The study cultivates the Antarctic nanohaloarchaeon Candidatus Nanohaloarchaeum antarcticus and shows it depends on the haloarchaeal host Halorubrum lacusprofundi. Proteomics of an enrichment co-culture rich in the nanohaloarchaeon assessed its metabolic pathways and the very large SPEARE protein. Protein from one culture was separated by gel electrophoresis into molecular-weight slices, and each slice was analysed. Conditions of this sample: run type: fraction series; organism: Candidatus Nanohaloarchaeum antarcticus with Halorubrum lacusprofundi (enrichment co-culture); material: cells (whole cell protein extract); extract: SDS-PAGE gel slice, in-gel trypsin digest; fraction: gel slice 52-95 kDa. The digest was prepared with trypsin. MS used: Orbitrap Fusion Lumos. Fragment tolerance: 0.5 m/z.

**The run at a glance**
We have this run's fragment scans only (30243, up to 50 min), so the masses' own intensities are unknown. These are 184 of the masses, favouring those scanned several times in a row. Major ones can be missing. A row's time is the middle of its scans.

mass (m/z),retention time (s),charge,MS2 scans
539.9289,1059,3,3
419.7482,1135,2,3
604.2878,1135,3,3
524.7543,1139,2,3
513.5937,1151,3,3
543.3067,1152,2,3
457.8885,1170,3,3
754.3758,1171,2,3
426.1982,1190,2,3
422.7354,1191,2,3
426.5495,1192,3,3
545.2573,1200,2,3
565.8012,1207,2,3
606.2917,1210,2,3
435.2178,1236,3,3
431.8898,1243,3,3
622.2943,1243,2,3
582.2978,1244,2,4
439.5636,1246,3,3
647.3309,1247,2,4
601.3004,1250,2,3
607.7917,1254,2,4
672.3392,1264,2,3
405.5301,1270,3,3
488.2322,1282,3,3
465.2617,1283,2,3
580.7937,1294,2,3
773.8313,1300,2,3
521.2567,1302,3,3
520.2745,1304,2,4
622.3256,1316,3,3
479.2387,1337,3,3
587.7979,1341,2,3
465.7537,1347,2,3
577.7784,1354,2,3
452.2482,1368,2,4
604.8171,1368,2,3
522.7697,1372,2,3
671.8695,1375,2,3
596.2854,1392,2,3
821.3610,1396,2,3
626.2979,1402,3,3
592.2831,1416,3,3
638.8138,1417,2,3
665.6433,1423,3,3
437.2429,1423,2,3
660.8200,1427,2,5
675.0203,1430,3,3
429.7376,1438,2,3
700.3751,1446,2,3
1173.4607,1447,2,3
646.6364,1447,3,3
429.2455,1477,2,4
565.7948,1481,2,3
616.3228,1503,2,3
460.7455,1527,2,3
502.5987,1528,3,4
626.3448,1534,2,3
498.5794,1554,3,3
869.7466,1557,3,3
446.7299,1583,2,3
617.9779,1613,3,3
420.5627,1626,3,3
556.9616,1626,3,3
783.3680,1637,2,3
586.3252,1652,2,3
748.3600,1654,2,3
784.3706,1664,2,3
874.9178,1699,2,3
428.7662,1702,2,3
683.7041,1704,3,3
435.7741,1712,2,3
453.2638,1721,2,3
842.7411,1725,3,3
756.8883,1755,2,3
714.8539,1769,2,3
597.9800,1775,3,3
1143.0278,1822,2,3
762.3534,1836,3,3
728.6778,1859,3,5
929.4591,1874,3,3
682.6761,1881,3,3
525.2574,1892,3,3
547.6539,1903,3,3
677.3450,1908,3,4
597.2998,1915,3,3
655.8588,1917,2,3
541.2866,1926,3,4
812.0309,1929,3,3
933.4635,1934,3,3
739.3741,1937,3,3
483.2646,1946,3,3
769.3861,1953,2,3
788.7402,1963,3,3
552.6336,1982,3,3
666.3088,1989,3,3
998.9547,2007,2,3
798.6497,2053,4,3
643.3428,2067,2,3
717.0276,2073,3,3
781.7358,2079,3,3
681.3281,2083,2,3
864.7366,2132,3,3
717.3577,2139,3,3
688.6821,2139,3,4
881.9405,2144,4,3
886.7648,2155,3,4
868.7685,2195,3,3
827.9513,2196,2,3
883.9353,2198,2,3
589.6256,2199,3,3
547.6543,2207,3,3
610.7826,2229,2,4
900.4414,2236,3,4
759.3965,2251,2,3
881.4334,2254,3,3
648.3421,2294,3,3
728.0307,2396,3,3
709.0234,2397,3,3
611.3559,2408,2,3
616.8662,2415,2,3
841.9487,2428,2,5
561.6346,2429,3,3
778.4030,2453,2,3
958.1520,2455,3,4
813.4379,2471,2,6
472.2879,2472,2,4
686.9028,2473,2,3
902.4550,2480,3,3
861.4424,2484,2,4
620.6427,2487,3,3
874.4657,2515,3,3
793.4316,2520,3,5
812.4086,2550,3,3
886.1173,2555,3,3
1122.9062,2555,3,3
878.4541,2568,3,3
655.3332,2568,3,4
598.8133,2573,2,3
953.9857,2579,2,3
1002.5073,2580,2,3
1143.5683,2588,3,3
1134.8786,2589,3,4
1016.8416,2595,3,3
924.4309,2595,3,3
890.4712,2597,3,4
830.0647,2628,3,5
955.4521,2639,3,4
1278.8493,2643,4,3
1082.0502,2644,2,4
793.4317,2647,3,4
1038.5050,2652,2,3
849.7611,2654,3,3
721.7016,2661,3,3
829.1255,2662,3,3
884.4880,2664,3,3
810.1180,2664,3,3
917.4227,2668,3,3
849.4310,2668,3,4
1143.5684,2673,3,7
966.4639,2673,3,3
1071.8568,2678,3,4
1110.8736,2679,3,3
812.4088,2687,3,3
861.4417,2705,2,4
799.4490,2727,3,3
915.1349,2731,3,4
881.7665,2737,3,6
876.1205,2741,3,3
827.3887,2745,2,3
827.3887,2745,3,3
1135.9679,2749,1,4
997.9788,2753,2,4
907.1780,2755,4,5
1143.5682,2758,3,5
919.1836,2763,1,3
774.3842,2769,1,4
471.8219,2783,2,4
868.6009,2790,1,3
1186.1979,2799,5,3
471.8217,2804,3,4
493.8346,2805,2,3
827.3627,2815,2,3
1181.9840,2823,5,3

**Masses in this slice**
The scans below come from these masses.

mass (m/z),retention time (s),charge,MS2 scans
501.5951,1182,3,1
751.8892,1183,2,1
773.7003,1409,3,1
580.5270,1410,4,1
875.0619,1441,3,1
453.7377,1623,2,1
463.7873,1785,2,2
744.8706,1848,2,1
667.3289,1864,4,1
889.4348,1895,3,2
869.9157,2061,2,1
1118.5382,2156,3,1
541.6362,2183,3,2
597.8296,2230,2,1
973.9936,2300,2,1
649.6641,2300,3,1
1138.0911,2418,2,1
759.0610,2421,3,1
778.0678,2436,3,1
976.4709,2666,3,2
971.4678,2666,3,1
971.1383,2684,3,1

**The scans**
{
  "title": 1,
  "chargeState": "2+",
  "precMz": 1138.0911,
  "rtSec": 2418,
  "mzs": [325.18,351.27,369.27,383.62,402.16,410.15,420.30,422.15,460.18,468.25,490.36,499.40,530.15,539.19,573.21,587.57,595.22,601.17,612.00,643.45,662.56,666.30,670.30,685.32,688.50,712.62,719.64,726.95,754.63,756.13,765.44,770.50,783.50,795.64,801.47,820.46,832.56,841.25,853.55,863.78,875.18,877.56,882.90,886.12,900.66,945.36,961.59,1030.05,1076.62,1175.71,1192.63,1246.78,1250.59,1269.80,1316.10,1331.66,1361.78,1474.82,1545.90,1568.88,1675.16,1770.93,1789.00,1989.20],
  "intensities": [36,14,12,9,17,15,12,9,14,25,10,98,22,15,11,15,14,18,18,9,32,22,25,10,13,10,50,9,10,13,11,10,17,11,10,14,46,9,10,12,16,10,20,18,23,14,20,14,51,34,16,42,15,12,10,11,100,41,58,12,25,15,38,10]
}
Explained peaks:
  1361.78 y13
  499.40 y5
  1545.90 y15
  1076.62 y10
  719.64 y7
  832.56 y8
  1246.78 y12
  1474.82 y14
  1175.71 y11
  662.56 y6
  961.59 y9
  783.50 b8-H2O
  945.36 y18²⁺
  369.27 b4-H2O
  801.47 b8
Peptide candidates:
1. LATTVDEALDAVDEIGYPAAIK (high)

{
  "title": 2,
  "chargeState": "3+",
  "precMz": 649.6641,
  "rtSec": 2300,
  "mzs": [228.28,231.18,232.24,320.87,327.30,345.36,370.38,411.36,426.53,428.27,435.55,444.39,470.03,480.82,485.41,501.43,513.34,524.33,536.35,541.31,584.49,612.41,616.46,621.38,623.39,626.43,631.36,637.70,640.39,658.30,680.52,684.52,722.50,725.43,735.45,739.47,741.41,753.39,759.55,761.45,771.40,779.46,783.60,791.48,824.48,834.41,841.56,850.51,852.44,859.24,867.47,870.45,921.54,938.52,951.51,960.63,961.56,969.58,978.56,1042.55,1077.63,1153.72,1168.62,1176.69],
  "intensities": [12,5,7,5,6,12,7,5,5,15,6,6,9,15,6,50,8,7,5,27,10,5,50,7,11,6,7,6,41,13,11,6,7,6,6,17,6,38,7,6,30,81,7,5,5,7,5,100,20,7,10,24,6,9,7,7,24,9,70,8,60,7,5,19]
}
Explained peaks:
  850.51 y8
  779.46 y7
  978.56 y9
  1077.63 y10
  501.43 y5
  616.46 y6
  640.39 b6-H2O
  753.39 b7-H2O
  771.40 b7
  961.56 y9-NH3
  870.45 b8
  852.44 b8-H2O
  1176.69 y11
  480.82 y9-H2O²⁺
  658.30 b6
  345.36 y3
  969.58 b9
  951.51 b9-H2O
  859.24 y16²⁺
  232.24 y2
  444.39 y4
  327.30 y3-H2O
  485.41 b9²⁺
  761.45 y7-H2O
  1168.62 b11
  231.18 b2
Peptide candidates:
1. ETPTDNIVVQAYDGVLGR (high)

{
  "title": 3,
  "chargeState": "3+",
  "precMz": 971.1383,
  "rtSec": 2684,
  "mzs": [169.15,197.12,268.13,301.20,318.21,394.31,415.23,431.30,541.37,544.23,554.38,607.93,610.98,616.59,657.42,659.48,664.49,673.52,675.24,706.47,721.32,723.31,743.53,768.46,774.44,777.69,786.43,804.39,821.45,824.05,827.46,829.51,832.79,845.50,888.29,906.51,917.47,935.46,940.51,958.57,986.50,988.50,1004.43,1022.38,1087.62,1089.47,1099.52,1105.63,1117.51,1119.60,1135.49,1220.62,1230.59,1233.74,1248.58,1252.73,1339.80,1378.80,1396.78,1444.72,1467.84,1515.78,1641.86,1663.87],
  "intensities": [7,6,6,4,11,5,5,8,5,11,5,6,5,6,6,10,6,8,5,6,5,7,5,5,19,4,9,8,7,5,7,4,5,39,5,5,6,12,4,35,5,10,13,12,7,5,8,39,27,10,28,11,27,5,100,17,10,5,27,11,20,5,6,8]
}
Explained peaks:
  1248.58 b11
  1105.63 y10
  845.50 y8
  958.57 y9
  1135.49 b10
  1396.78 y13
  1117.51 b10-H2O
  1230.59 b11-H2O
  1467.84 y14
  774.44 y7
  1252.73 y11
  1004.43 b9-H2O
  1022.38 b9
  935.46 b8
  318.21 y3 or b3
  1220.62 a11
  1444.72 b13
  1339.80 y12
  659.48 y6
  673.52 b12²⁺
  1663.87 y16
  431.30 y4
  804.39 b7
  821.45 b16-H2O²⁺
  827.46 y8-H2O
  1087.62 y10-H2O
  1641.86 b16-H2O
  917.47 b8-H2O
  832.79 y16²⁺
  1378.80 y13-H2O
  1515.78 b14
  301.20 y3-NH3
  940.51 y9-H2O
Peptide candidates:
1. EMGYGEHMSLLPVAGSFFLADDLLNGK (high)

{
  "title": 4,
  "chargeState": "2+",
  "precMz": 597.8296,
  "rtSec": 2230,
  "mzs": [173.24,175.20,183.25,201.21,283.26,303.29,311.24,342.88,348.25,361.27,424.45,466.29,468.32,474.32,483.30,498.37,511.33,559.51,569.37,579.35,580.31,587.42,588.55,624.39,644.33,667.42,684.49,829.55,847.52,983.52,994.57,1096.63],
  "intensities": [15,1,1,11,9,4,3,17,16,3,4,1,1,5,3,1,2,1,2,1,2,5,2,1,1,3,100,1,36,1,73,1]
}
Explained peaks:
  684.49 y6
  994.57 y8
  847.52 y7
  342.88 y6²⁺
  348.25 b3
  173.24 a2
  201.21 b2
  474.32 y4
  587.42 y5
  424.45 y7²⁺
  667.42 y6-NH3
  361.27 y3
  483.30 a4
  569.37 y5-H2O
  580.31 a5
  511.33 b4
  588.55 y5+i
  829.55 y7-H2O
  175.20 y1
Peptide candidates:
1. SIFYPILGER (high)

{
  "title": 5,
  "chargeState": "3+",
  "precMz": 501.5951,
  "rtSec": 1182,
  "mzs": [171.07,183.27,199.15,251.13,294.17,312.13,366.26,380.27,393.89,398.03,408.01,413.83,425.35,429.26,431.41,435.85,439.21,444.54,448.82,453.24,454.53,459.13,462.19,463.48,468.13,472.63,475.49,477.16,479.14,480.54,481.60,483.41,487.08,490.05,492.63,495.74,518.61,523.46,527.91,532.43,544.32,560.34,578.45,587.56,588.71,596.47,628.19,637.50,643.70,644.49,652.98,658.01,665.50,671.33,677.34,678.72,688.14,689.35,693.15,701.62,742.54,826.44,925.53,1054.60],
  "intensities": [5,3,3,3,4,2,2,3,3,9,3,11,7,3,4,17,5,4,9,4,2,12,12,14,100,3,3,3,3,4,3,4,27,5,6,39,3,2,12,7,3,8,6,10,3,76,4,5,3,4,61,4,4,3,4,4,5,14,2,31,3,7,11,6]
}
Explained peaks:
  468.13 y12³⁺
  596.47 y10²⁺
  652.98 y11²⁺
  495.74 parent-H2O³⁺
  701.62 y12²⁺
  435.85 y11³⁺
  689.35 y6
  463.48 y8²⁺ or b8-H2O²⁺
  527.91 y9²⁺ or b9-H2O²⁺
  413.83 y7²⁺
  925.53 y8
  587.56 y10-H2O²⁺
  398.03 y10³⁺
  826.44 y7
  578.45 b5
  1054.60 y9
  171.07 a2
  677.34 b6
  294.17 b3-H2O
  671.33 y6-H2O
  199.15 b2
  312.13 b3
Peptide candidates:
1. TPLHEVHEERGAK (high)

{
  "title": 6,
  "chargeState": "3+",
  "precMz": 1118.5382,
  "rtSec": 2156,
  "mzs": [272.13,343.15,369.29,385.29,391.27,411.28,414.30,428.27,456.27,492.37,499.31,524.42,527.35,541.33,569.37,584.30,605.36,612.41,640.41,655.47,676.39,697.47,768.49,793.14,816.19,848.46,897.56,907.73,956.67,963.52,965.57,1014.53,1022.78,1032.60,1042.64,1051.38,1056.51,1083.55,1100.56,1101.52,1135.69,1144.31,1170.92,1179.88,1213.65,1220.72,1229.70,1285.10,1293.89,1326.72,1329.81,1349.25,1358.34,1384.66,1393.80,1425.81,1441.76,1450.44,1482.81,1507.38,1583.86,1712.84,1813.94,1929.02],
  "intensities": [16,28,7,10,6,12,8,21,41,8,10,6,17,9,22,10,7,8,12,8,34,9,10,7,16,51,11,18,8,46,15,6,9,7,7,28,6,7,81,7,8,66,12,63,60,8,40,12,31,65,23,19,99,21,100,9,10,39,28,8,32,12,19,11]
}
Explained peaks:
  1100.56 y10
  1144.31 y22²⁺
  1326.72 y12
  1179.88 y23²⁺
  1213.65 y11
  848.46 y8
  963.52 y9
  456.27 b5
  676.39 y6
  1583.86 y15
  1293.89 y25²⁺
  343.15 b4
  1482.81 y14
  1051.38 y20²⁺
  569.37 b6
  428.27 a5
  1813.94 y17
  907.73 y17²⁺
  272.13 b3
  1712.84 y16
  640.41 b7
  1929.02 y18 or b21
  897.56 b10
  768.49 b9
  1425.81 y13
  1022.78 y19²⁺
  541.33 a6
  697.47 b8
  612.41 a7
  492.37 y4
  605.36 y5
  1101.52 y10+i
  1083.55 y10-NH3
  391.27 y3
  1014.53 b22²⁺
Peptide candidates:
1. AAEALIAGAEVAGEGDDTETGVLLHDGDALTSER (high)

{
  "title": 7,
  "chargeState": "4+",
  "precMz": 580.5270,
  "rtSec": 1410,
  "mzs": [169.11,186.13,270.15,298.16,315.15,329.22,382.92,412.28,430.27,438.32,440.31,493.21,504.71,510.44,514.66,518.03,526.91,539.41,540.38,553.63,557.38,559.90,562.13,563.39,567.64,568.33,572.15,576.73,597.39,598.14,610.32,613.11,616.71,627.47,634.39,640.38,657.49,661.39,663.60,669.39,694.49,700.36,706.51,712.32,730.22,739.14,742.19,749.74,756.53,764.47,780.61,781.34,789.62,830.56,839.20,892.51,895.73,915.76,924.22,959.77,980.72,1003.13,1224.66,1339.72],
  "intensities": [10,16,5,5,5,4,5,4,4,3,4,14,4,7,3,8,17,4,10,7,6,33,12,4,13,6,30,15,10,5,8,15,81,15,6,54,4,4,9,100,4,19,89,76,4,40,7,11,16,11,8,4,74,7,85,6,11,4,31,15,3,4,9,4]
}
Explained peaks:
  669.39 y18³⁺
  839.20 y14²⁺
  616.71 y16³⁺
  712.32 y19³⁺
  789.62 y13²⁺
  640.38 y17³⁺
  739.14 y12²⁺
  559.90 y14³⁺
  924.22 y16²⁺
  526.91 y13³⁺
  186.13 b2
  613.11 y10²⁺
  627.47 y5
  959.77 y17²⁺
  493.21 y12³⁺
  764.47 y6
  895.73 y15²⁺
  169.11 b2-NH3
  597.39 y15³⁺
  540.38 y4
  1224.66 y10
  780.61 y13-H2O²⁺
  892.51 y7
  315.15 b3
  298.16 b3-NH3
  382.92 y6²⁺
  539.41 b11-H2O²⁺
  661.39 y11-H2O²⁺
  1339.72 y11
  1003.13 y18²⁺
  980.72 b10
Peptide candidates:
1. GQESAGIVTHDGFQQHSHVER (high)

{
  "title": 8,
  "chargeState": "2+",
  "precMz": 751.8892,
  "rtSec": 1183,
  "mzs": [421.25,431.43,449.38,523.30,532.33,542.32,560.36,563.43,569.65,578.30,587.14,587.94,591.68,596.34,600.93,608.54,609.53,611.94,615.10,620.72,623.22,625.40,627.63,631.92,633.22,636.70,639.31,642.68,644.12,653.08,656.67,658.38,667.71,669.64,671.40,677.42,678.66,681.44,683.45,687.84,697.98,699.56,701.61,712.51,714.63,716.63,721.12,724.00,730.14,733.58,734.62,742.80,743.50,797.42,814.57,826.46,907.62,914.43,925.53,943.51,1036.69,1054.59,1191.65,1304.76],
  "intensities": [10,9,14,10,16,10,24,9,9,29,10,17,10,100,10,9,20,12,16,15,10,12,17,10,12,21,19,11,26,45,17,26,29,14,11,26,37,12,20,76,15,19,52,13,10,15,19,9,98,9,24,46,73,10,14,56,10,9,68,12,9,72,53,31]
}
The same neutral mass as scan 5, at another charge and at about the same time. The peaks in common include that scan's b5, b6, y7, y8, y9, y10²⁺, y11²⁺ and y12²⁺.
Explained peaks:
  596.34 y10²⁺
  1054.59 y9
  925.53 y8
  826.46 y7
  1191.65 y10
  701.61 y12²⁺
  742.80 parent-H2O²⁺
  653.08 y11²⁺
  1304.76 y11
  578.30 b5
  677.42 b6
  560.36 y5 or b5-H2O
  449.38 b4
  814.57 b7
  943.51 b8
  671.40 y6-H2O
  421.25 a4
  542.32 y5-H2O
  431.43 y4 or b4-H2O
Peptide candidates:
1. TPLHEVHEERGAK (high)

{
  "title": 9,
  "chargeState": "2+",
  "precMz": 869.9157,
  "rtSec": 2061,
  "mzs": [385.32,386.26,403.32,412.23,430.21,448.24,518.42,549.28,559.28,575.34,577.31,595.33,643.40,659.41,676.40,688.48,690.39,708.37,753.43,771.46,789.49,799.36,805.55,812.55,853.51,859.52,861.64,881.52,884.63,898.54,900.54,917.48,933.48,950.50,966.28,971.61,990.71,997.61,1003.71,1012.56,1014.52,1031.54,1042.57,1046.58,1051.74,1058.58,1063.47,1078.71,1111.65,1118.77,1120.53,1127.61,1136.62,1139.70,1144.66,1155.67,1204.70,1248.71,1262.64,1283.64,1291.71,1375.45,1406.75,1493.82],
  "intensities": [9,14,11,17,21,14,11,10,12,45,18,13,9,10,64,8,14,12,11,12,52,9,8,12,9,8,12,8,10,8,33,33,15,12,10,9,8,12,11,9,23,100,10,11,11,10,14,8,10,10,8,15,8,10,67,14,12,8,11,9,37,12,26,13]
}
Explained peaks:
  1031.54 y9
  1144.66 y10
  676.40 y6
  789.49 y7
  575.34 y5
  1291.71 y11
  900.54 y8-NH3
  917.48 y8
  1406.75 y12
  1014.52 y9-NH3
  430.21 b5-H2O
  577.31 b6-H2O
  933.48 b9-NH3
  1127.61 y10-NH3
  386.26 y3-NH3
  690.39 b7-H2O
  1063.47 b10
  448.24 b5
  595.33 b6
  1493.82 y13
  1204.70 b12-NH3
  771.46 y7-H2O
  950.50 b9
  708.37 b7
  403.32 y3
  1046.58 b10-NH3
  518.42 y4
  659.41 y6-NH3
  385.32 y3-H2O
  1136.62 a11
Peptide candidates:
1. SGTSDFLNQLTGDQQK (high)

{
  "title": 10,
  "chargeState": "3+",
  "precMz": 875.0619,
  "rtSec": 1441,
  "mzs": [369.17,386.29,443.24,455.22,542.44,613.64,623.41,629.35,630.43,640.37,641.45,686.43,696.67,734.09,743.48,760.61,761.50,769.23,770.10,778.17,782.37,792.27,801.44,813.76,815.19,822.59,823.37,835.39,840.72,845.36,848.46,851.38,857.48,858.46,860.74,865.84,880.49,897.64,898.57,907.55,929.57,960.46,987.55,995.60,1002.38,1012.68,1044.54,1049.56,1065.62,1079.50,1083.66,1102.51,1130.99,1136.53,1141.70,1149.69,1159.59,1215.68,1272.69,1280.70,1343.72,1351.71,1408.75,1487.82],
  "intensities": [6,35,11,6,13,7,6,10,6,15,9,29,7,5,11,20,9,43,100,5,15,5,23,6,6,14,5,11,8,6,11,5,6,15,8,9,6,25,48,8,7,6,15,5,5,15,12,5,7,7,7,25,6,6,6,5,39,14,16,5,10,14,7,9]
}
Explained peaks: none
Peptide candidates: unknown

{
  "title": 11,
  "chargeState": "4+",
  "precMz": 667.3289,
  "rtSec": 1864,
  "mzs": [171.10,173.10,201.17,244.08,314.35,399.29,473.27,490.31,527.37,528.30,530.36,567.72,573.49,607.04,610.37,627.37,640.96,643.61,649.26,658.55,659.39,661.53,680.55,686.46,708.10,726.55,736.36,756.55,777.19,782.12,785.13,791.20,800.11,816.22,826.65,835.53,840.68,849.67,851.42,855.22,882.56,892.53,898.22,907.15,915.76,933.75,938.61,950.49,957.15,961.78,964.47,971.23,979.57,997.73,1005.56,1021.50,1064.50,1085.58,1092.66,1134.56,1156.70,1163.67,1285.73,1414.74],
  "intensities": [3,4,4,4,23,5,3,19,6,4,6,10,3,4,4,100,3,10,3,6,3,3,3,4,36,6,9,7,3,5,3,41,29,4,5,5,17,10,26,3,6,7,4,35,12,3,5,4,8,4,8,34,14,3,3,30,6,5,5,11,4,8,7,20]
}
Explained peaks:
  627.37 y6
  791.20 y15²⁺ or b15-H2O²⁺
  708.10 b13²⁺
  907.15 b17²⁺
  971.23 b18²⁺
  800.11 b15²⁺
  314.35 y6²⁺
  1414.74 b13
  840.68 b16-H2O²⁺
  643.61 b12²⁺
  849.67 b16²⁺
  1285.73 b12
  530.36 y5
  726.55 y7
  938.61 b9
  1085.58 b10
  1156.70 b11
  610.37 y6-NH3
  473.27 y4
  933.75 y17²⁺
  573.49 b6
Peptide candidates:
1. AGPPIHDLHFAEEPSVDQVPGPNSR (high)

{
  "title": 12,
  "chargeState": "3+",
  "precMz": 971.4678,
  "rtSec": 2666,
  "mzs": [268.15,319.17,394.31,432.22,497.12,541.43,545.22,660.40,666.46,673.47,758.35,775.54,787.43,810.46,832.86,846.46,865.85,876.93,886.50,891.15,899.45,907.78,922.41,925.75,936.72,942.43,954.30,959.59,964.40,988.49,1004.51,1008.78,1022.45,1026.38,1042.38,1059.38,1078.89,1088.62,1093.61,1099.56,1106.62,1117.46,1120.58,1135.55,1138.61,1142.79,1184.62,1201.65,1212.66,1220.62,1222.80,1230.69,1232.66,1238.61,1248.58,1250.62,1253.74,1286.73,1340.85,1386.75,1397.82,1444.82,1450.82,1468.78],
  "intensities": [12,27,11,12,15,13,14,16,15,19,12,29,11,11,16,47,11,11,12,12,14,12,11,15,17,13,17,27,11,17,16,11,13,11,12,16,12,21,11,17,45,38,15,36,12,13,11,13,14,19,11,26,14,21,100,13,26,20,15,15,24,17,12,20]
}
Against scan 3, the neutral mass is about 0.99 Da heavier. Recurring here: that scan's b9, b10, b11, b12²⁺, b13 and y16²⁺.
Explained peaks:
  1248.58 b11
  846.46 y8
  1106.62 y10
  1117.46 b10-H2O
  1135.55 b10
  775.54 y7
  319.17 y3
  959.59 y9
  1230.69 b11-H2O
  1253.74 y11
  1397.82 y13
  1088.62 y10-H2O
  1468.78 y14
  673.47 b12²⁺
  1220.62 a11
  1444.82 b13
  1004.51 b9-H2O
  832.86 y16²⁺
  660.40 y6
  1340.85 y12
  1022.45 b9
  1450.82 y14-H2O
  432.22 y4
  758.35 b14²⁺ or y7-NH3
  1184.62 b22²⁺
Peptide candidates:
1. EMGYGEHMSLLPVAGSFFLADDLLN[Deamidated]GK (fairly high)

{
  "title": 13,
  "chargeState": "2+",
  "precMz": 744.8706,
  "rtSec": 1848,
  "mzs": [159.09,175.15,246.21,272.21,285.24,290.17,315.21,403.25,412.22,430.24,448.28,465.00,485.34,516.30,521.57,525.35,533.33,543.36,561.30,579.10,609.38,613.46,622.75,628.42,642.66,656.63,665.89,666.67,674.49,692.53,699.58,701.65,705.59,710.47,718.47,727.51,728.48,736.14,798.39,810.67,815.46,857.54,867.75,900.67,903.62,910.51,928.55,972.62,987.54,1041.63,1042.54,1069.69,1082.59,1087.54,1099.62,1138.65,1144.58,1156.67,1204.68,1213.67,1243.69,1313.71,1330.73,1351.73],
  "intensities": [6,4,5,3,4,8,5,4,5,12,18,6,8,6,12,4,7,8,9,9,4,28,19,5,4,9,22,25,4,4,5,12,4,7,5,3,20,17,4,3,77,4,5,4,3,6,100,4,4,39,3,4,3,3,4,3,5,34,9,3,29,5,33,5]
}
Explained peaks:
  928.55 y7
  815.46 y6
  1041.63 y8
  1156.67 y9
  1330.73 y11
  1243.69 y10
  613.46 y4
  665.89 y11²⁺
  728.48 y5
  622.75 y10²⁺
  448.28 b5
  736.14 parent-H2O²⁺
  430.24 b5-H2O
  701.65 y12²⁺
  521.57 y8²⁺
  579.10 y9²⁺
  561.30 b6
  485.34 y3
  543.36 b6-H2O
  533.33 a6
  710.47 y5-H2O
  159.09 b2
  910.51 y7-H2O
  465.00 y7²⁺
  246.21 b3
  315.21 b4-H2O
  1313.71 y11-NH3
  798.39 y6-NH3
  987.54 b10-NH3
  674.49 b7
  175.15 y1
  1042.54 y8+i
  1138.65 y9-H2O
Peptide candidates:
1. SASSDILSDKYFR (high)

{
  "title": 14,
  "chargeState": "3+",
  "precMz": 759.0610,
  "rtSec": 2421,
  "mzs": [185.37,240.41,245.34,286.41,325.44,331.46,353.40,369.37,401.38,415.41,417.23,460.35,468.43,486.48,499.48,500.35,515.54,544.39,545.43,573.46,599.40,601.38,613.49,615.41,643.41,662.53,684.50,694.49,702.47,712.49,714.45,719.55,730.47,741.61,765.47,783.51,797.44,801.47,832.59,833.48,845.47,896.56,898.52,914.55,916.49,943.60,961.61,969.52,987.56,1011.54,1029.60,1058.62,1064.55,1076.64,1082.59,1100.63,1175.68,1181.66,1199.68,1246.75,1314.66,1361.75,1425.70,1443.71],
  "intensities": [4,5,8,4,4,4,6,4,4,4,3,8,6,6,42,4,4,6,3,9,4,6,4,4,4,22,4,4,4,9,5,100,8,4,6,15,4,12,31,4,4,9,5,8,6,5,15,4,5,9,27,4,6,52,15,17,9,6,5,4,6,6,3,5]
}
Same neutral mass as scan 1, at another charge and at about the same time. The peaks in common include that scan's y6, y7, y8, y9, y10, y11, y12 and y13.
Explained peaks:
  719.55 y7
  1076.64 y10
  499.48 y5
  832.59 y8
  1029.60 b10
  662.53 y6
  1100.63 b11
  1082.59 b11-H2O
  961.61 y9
  783.51 b8-H2O
  801.47 b8
  712.49 b7-H2O
  1175.68 y11
  896.56 b9-H2O
  1011.54 b10-H2O
  573.46 a6
  914.55 b9
  730.47 b7
  1181.66 b12-H2O
  601.38 b6
  486.48 b5
  1314.66 b13
  468.43 b5-H2O
  1361.75 y13
  943.60 y9-H2O
  1199.68 b12
  1443.71 b14
  331.46 y3
  1246.75 y12
  369.37 b4-H2O
  500.35 y5+i
  833.48 y8+i
  1058.62 y10-H2O
  1425.70 b14-H2O
Peptide candidates:
1. LATTVDEALDAVDEIGYPAAIK (high)

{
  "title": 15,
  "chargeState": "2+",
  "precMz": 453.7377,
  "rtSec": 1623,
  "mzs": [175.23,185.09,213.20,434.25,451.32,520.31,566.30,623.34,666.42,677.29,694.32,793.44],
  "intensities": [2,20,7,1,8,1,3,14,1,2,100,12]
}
Explained peaks:
  694.32 y6
  185.09 a2
  623.34 y5
  793.44 y7
  451.32 y3
  213.20 b2
  566.30 y4
  175.23 y1
  677.29 y6-NH3
  434.25 y3-NH3
Peptide candidates:
1. LVAGDFER (high)

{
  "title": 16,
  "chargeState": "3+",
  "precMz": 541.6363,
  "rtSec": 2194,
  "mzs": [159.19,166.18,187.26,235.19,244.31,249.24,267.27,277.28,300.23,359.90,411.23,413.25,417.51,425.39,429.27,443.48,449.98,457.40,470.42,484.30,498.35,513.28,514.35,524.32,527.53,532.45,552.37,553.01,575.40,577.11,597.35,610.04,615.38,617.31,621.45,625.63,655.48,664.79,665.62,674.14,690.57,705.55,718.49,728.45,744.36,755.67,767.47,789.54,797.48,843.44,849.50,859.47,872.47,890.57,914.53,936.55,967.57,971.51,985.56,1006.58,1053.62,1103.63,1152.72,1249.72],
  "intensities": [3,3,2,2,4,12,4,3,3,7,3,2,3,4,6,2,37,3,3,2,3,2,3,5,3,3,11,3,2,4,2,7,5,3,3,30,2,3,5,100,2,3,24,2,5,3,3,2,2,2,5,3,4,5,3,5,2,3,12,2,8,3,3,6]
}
Explained peaks:
  674.14 y11²⁺
  449.98 y11³⁺
  625.63 y10²⁺
  249.24 a2
  552.37 b5-H2O
  1053.62 y8
  1249.72 y10
  890.57 y7
  577.11 y9²⁺
  244.31 y2
  527.53 y8²⁺
  277.28 b2
  1152.72 y9
  755.67 y12²⁺
  789.54 y6
Peptide candidates:
1. LYPPVYTLFREPK (high)

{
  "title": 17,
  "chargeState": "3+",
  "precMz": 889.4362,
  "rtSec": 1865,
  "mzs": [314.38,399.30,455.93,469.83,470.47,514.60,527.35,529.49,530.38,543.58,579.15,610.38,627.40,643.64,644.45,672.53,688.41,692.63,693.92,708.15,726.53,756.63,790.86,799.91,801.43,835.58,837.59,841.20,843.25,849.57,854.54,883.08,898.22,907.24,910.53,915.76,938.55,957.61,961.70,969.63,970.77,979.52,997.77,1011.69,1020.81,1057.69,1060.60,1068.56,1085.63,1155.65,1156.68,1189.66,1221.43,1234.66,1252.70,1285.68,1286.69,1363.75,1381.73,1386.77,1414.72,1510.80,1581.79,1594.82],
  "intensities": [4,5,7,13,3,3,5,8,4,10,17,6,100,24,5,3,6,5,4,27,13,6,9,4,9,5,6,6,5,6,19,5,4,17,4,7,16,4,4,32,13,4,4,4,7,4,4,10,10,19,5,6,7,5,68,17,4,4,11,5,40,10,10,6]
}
Same neutral mass as scan 11, at another charge and at about the same time. Recurring here: that scan's b13, b13²⁺, b15²⁺, b16²⁺, b17²⁺, y6, y6²⁺ and y7.
Explained peaks:
  627.40 y6
  1252.70 y12
  1414.72 b13
  969.63 y9
  708.15 b13²⁺
  643.64 b12²⁺
  1155.65 y11
  854.54 y8
  907.24 b17²⁺
  1285.68 b12
  579.15 b11²⁺
  938.55 b9
  726.53 y7
  970.77 y9+i
  469.83 b9²⁺
  1381.73 y13
  543.58 b10²⁺
  1085.63 b10
  1068.56 y10
  1510.80 y14
  1581.79 y15
  801.43 b8
  1221.43 y22²⁺
  610.38 y6-NH3
  849.57 b16²⁺
  688.41 b7
  756.63 b14²⁺
  1156.68 b11
  1234.66 y12-H2O
  1286.69 b12+i
  910.53 a9
  799.91 b15²⁺
  1011.69 b19-H2O²⁺
  1363.75 y13-H2O
  314.38 y6²⁺
Peptide candidates:
1. AGPPIHDLHFAEEPSVDQVPGPNSR (high)

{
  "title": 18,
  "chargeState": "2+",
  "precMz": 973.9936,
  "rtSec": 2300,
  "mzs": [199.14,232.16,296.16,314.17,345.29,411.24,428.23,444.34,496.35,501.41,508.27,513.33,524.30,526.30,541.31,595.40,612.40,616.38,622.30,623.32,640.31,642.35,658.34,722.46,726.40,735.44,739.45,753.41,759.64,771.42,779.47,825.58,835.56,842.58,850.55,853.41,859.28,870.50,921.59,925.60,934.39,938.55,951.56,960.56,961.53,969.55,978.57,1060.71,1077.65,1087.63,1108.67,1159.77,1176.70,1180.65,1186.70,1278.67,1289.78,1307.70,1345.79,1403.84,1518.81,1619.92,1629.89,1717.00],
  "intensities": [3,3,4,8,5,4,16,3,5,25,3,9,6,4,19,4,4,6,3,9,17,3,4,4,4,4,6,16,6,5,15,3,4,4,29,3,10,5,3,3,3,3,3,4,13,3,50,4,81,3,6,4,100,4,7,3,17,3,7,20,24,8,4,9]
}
Same neutral mass as scan 2, in a different charge state and at about the same time. Recurring here: scan 2's y5, y6, y7, y8, y9, y10, y11 and y16²⁺.
Explained peaks:
  1176.70 y11
  1077.65 y10
  978.57 y9
  850.55 y8
  501.41 y5
  1518.81 y14
  1403.84 y13
  1289.78 y12
  640.31 b6-H2O
  753.41 b7-H2O
  779.47 y7
  961.53 y9-NH3
  859.28 y16²⁺
  1717.00 y16
  1619.92 y15
  616.38 y6
  771.42 b7
  345.29 y3
  870.50 b8
  1159.77 y11-NH3
  411.24 b4-H2O
  960.56 y9-H2O
  526.30 b5-H2O
  658.34 b6
  842.58 a8
  853.41 b8-NH3
  951.56 b9-H2O
  444.34 y4
  969.55 b9
  232.16 y2
Peptide candidates:
1. ETPTDNIVVQAYDGVLGR (high)

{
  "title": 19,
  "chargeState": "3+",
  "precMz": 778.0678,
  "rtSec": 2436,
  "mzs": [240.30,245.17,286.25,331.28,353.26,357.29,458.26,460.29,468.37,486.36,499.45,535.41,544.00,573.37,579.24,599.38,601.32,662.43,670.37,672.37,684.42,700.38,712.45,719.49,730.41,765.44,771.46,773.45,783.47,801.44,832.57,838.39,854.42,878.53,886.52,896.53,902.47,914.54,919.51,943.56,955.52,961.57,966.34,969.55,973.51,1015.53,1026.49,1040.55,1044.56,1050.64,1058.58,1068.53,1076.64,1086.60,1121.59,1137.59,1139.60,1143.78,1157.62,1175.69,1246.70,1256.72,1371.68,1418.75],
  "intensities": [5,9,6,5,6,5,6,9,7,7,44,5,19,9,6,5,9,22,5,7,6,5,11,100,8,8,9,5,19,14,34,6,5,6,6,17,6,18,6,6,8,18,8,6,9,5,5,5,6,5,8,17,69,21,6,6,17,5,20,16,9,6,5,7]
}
Against scan 1, the neutral mass is about 57.01 Da heavier. The peaks in common include that scan's y5, y6, y7, y8, y9, y10, y11 and y12. Moved by the same mass, divided by the ion's charge: scan 1's y13 to 1418.75, y18²⁺ to 973.51.
Explained peaks:
  719.49 y7
  1076.64 y10
  499.45 y5
  832.57 y8
  662.43 y6
  1086.60 b10
  1157.62 b11
  544.00 b10²⁺
  783.47 b8-H2O
  914.54 b9
  961.57 y9
  1068.53 b10-H2O
  896.53 b9-H2O
  1139.60 b11-H2O
  1175.69 y11
  801.44 b8
  712.45 b7-H2O
  1246.70 y12
  573.37 a6
  601.32 b6
  973.51 y18²⁺
  730.41 b7
  966.34 b18²⁺
  1418.75 y13
  468.37 b5-H2O
  486.36 b5
  286.25 b3
  943.56 y9-H2O
  886.52 a9
  1256.72 b12
  1371.68 b13
  331.28 y3
  773.45 a8
Peptide candidates:
1. LATTVDEALD[Carbamidomethyl]AVDEIGYPAAIK (fairly high)

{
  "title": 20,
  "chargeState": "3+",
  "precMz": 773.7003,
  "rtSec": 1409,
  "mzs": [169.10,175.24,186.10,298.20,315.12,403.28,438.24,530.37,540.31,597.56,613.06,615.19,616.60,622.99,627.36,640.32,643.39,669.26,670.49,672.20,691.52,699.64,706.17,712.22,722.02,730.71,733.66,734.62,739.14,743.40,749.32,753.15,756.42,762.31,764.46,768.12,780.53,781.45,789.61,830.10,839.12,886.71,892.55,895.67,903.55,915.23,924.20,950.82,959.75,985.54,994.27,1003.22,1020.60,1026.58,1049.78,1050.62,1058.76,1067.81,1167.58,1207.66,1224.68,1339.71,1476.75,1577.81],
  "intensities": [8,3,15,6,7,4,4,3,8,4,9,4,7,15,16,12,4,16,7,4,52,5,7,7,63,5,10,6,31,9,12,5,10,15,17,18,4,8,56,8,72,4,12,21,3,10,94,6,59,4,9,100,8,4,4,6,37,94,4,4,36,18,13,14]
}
Same neutral mass as scan 7, in a different charge state and at about the same time. The peaks in common include that scan's y15²⁺, y15³⁺, y16²⁺, y16³⁺, y17²⁺, y18²⁺, y18³⁺ and y19³⁺.
Explained peaks:
  1003.22 y18²⁺
  1067.81 y19²⁺
  924.20 y16²⁺
  839.12 y14²⁺
  959.75 y17²⁺
  789.61 y13²⁺
  1058.76 y19-H2O²⁺
  1224.68 y10
  739.14 y12²⁺
  895.67 y15²⁺
  1339.71 y11
  768.12 parent-H2O³⁺
  764.46 y6
  627.36 y5
  669.26 y18³⁺
  186.10 b2
  1577.81 y13
  1476.75 y12
  892.55 y7
  915.23 y16-H2O²⁺
  994.27 y18-H2O²⁺
  613.06 y10²⁺
  830.10 y14-H2O²⁺
  1020.60 y8
  540.31 y4
  169.10 b2-NH3
  712.22 y19³⁺
  315.12 b3
  616.60 y16³⁺
  298.20 b3-NH3
  597.56 y15³⁺
  1167.58 y9
  1207.66 y10-NH3
  643.39 b7
  780.53 y13-H2O²⁺
  403.28 y3
  175.24 y1
  530.37 b6
Peptide candidates:
1. GQESAGIVTHDGFQQHSHVER (high)

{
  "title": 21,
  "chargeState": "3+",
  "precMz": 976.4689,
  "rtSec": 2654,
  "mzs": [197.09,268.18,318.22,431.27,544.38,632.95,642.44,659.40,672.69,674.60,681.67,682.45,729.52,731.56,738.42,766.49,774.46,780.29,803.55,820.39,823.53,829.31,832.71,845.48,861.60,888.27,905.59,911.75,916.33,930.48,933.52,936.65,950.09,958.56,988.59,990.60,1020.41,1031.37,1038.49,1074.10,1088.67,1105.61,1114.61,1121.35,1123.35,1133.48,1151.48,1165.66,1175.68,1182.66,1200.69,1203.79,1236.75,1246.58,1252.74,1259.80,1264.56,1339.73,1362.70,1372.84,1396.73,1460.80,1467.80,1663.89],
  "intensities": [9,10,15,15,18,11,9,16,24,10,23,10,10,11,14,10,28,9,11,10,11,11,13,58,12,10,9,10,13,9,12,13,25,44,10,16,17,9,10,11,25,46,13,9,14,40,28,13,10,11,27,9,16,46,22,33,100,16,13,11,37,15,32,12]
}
Compared with scan 3, the neutral mass is about 15.99 Da heavier. Shared peaks include that scan's y9, y10, y11, y12, y13, y14, y16 and y16²⁺. Moved by the same mass, divided by the ion's charge: that scan's b7 to 820.39, b9 to 1038.49, b10 to 1151.48, b11 to 1264.56, b12²⁺ to 681.67.
Explained peaks:
  1264.56 b11
  845.48 y8
  1246.58 b11-H2O
  1105.61 y10
  958.56 y9
  1133.48 b10-H2O
  1396.73 y13
  1467.80 y14
  1151.48 b10
  774.46 y7
  1088.67 y10-NH3
  681.67 b12²⁺
  1252.74 y11
  544.38 y5
  1020.41 b9-H2O
  659.40 y6
  1339.73 y12
  431.27 y4
  1460.80 b13
  318.22 y3
  1123.35 y21²⁺
  936.65 y18-H2O²⁺
  832.71 y16²⁺
  1362.70 b25²⁺
  1663.89 y16
  632.95 b11²⁺
  823.53 y16-H2O²⁺
  766.49 b14²⁺
  1038.49 b9
  820.39 b7
  642.44 y6-NH3
Peptide candidates:
1. EM[Oxidation]GYGEHMSLLPVAGSFFLADDLLNGK (fairly high)
2. EMGYGEHM[Oxidation]SLLPVAGSFFLADDLLNGK (very low)
Same sequence; the site is what is uncertain.

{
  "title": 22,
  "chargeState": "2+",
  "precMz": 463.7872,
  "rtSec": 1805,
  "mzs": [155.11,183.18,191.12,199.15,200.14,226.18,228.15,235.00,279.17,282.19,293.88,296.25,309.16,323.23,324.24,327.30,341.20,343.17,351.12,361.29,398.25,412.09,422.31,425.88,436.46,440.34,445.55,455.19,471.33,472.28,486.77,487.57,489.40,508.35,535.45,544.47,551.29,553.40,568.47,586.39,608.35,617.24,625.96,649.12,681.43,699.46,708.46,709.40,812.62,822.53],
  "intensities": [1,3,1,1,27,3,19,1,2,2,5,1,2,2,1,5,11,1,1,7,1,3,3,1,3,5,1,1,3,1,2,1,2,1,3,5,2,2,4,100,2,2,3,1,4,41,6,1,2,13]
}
Explained peaks:
  586.39 y5
  699.46 y6
  200.14 a2
  228.15 b2
  341.20 b3
  361.29 y3
  293.88 y5²⁺
  568.47 y5-H2O
  681.43 y6-H2O
  471.33 y4-H2O
  323.23 b3-H2O
  812.62 y7
  489.40 y4
Peptide candidates:
1. NLIPQTLK (high)

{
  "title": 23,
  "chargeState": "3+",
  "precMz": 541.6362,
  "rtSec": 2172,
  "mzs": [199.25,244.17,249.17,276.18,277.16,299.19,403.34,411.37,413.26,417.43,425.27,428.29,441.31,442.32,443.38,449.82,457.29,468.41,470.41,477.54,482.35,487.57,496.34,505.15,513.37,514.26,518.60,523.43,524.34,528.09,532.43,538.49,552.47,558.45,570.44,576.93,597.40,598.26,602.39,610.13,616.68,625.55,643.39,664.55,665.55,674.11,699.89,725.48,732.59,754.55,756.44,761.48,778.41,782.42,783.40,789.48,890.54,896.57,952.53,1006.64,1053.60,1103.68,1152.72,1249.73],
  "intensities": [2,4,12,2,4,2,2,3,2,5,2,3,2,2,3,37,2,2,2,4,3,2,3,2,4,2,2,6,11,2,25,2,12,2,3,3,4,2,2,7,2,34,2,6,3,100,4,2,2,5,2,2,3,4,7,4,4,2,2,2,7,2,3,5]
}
Same precursor as scan 16 and at about the same time. Recurring here: that scan's y7, y8, y9, y9²⁺, y10, y10²⁺, y11²⁺ and y11³⁺.
Explained peaks:
  674.11 y11²⁺
  449.82 y11³⁺
  625.55 y10²⁺
  552.47 b5-H2O
  249.17 a2
  1053.60 y8
  1249.73 y10
  890.54 y7
  244.17 y2
  789.48 y6
  277.16 b2
  576.93 y9²⁺
  1152.72 y9
  570.44 b5
Peptide candidates:
1. LYPPVYTLFREPK (high)

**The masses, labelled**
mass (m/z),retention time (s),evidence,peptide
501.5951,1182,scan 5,TPLHEVHEERGAK
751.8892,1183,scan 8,TPLHEVHEERGAK
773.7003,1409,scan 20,GQESAGIVTHDGFQQHSHVER
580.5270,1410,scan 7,GQESAGIVTHDGFQQHSHVER
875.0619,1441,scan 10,unlabelled
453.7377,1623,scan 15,LVAGDFER
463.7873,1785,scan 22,NLIPQTLK
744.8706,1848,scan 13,SASSDILSDKYFR
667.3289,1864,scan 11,AGPPIHDLHFAEEPSVDQVPGPNSR
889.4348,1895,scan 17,AGPPIHDLHFAEEPSVDQVPGPNSR
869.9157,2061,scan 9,SGTSDFLNQLTGDQQK
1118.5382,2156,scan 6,AAEALIAGAEVAGEGDDTETGVLLHDGDALTSER
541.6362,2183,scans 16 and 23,LYPPVYTLFREPK
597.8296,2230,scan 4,SIFYPILGER
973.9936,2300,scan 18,ETPTDNIVVQAYDGVLGR
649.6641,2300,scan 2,ETPTDNIVVQAYDGVLGR
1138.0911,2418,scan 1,LATTVDEALDAVDEIGYPAAIK
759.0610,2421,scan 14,LATTVDEALDAVDEIGYPAAIK
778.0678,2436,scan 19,LATTVDEALD[Carbamidomethyl]AVDEIGYPAAIK
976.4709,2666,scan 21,EM[Oxidation]GYGEHMSLLPVAGSFFLADDLLNGK (site uncertain)
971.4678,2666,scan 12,EMGYGEHMSLLPVAGSFFLADDLLN[Deamidated]GK
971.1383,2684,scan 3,EMGYGEHMSLLPVAGSFFLADDLLNGK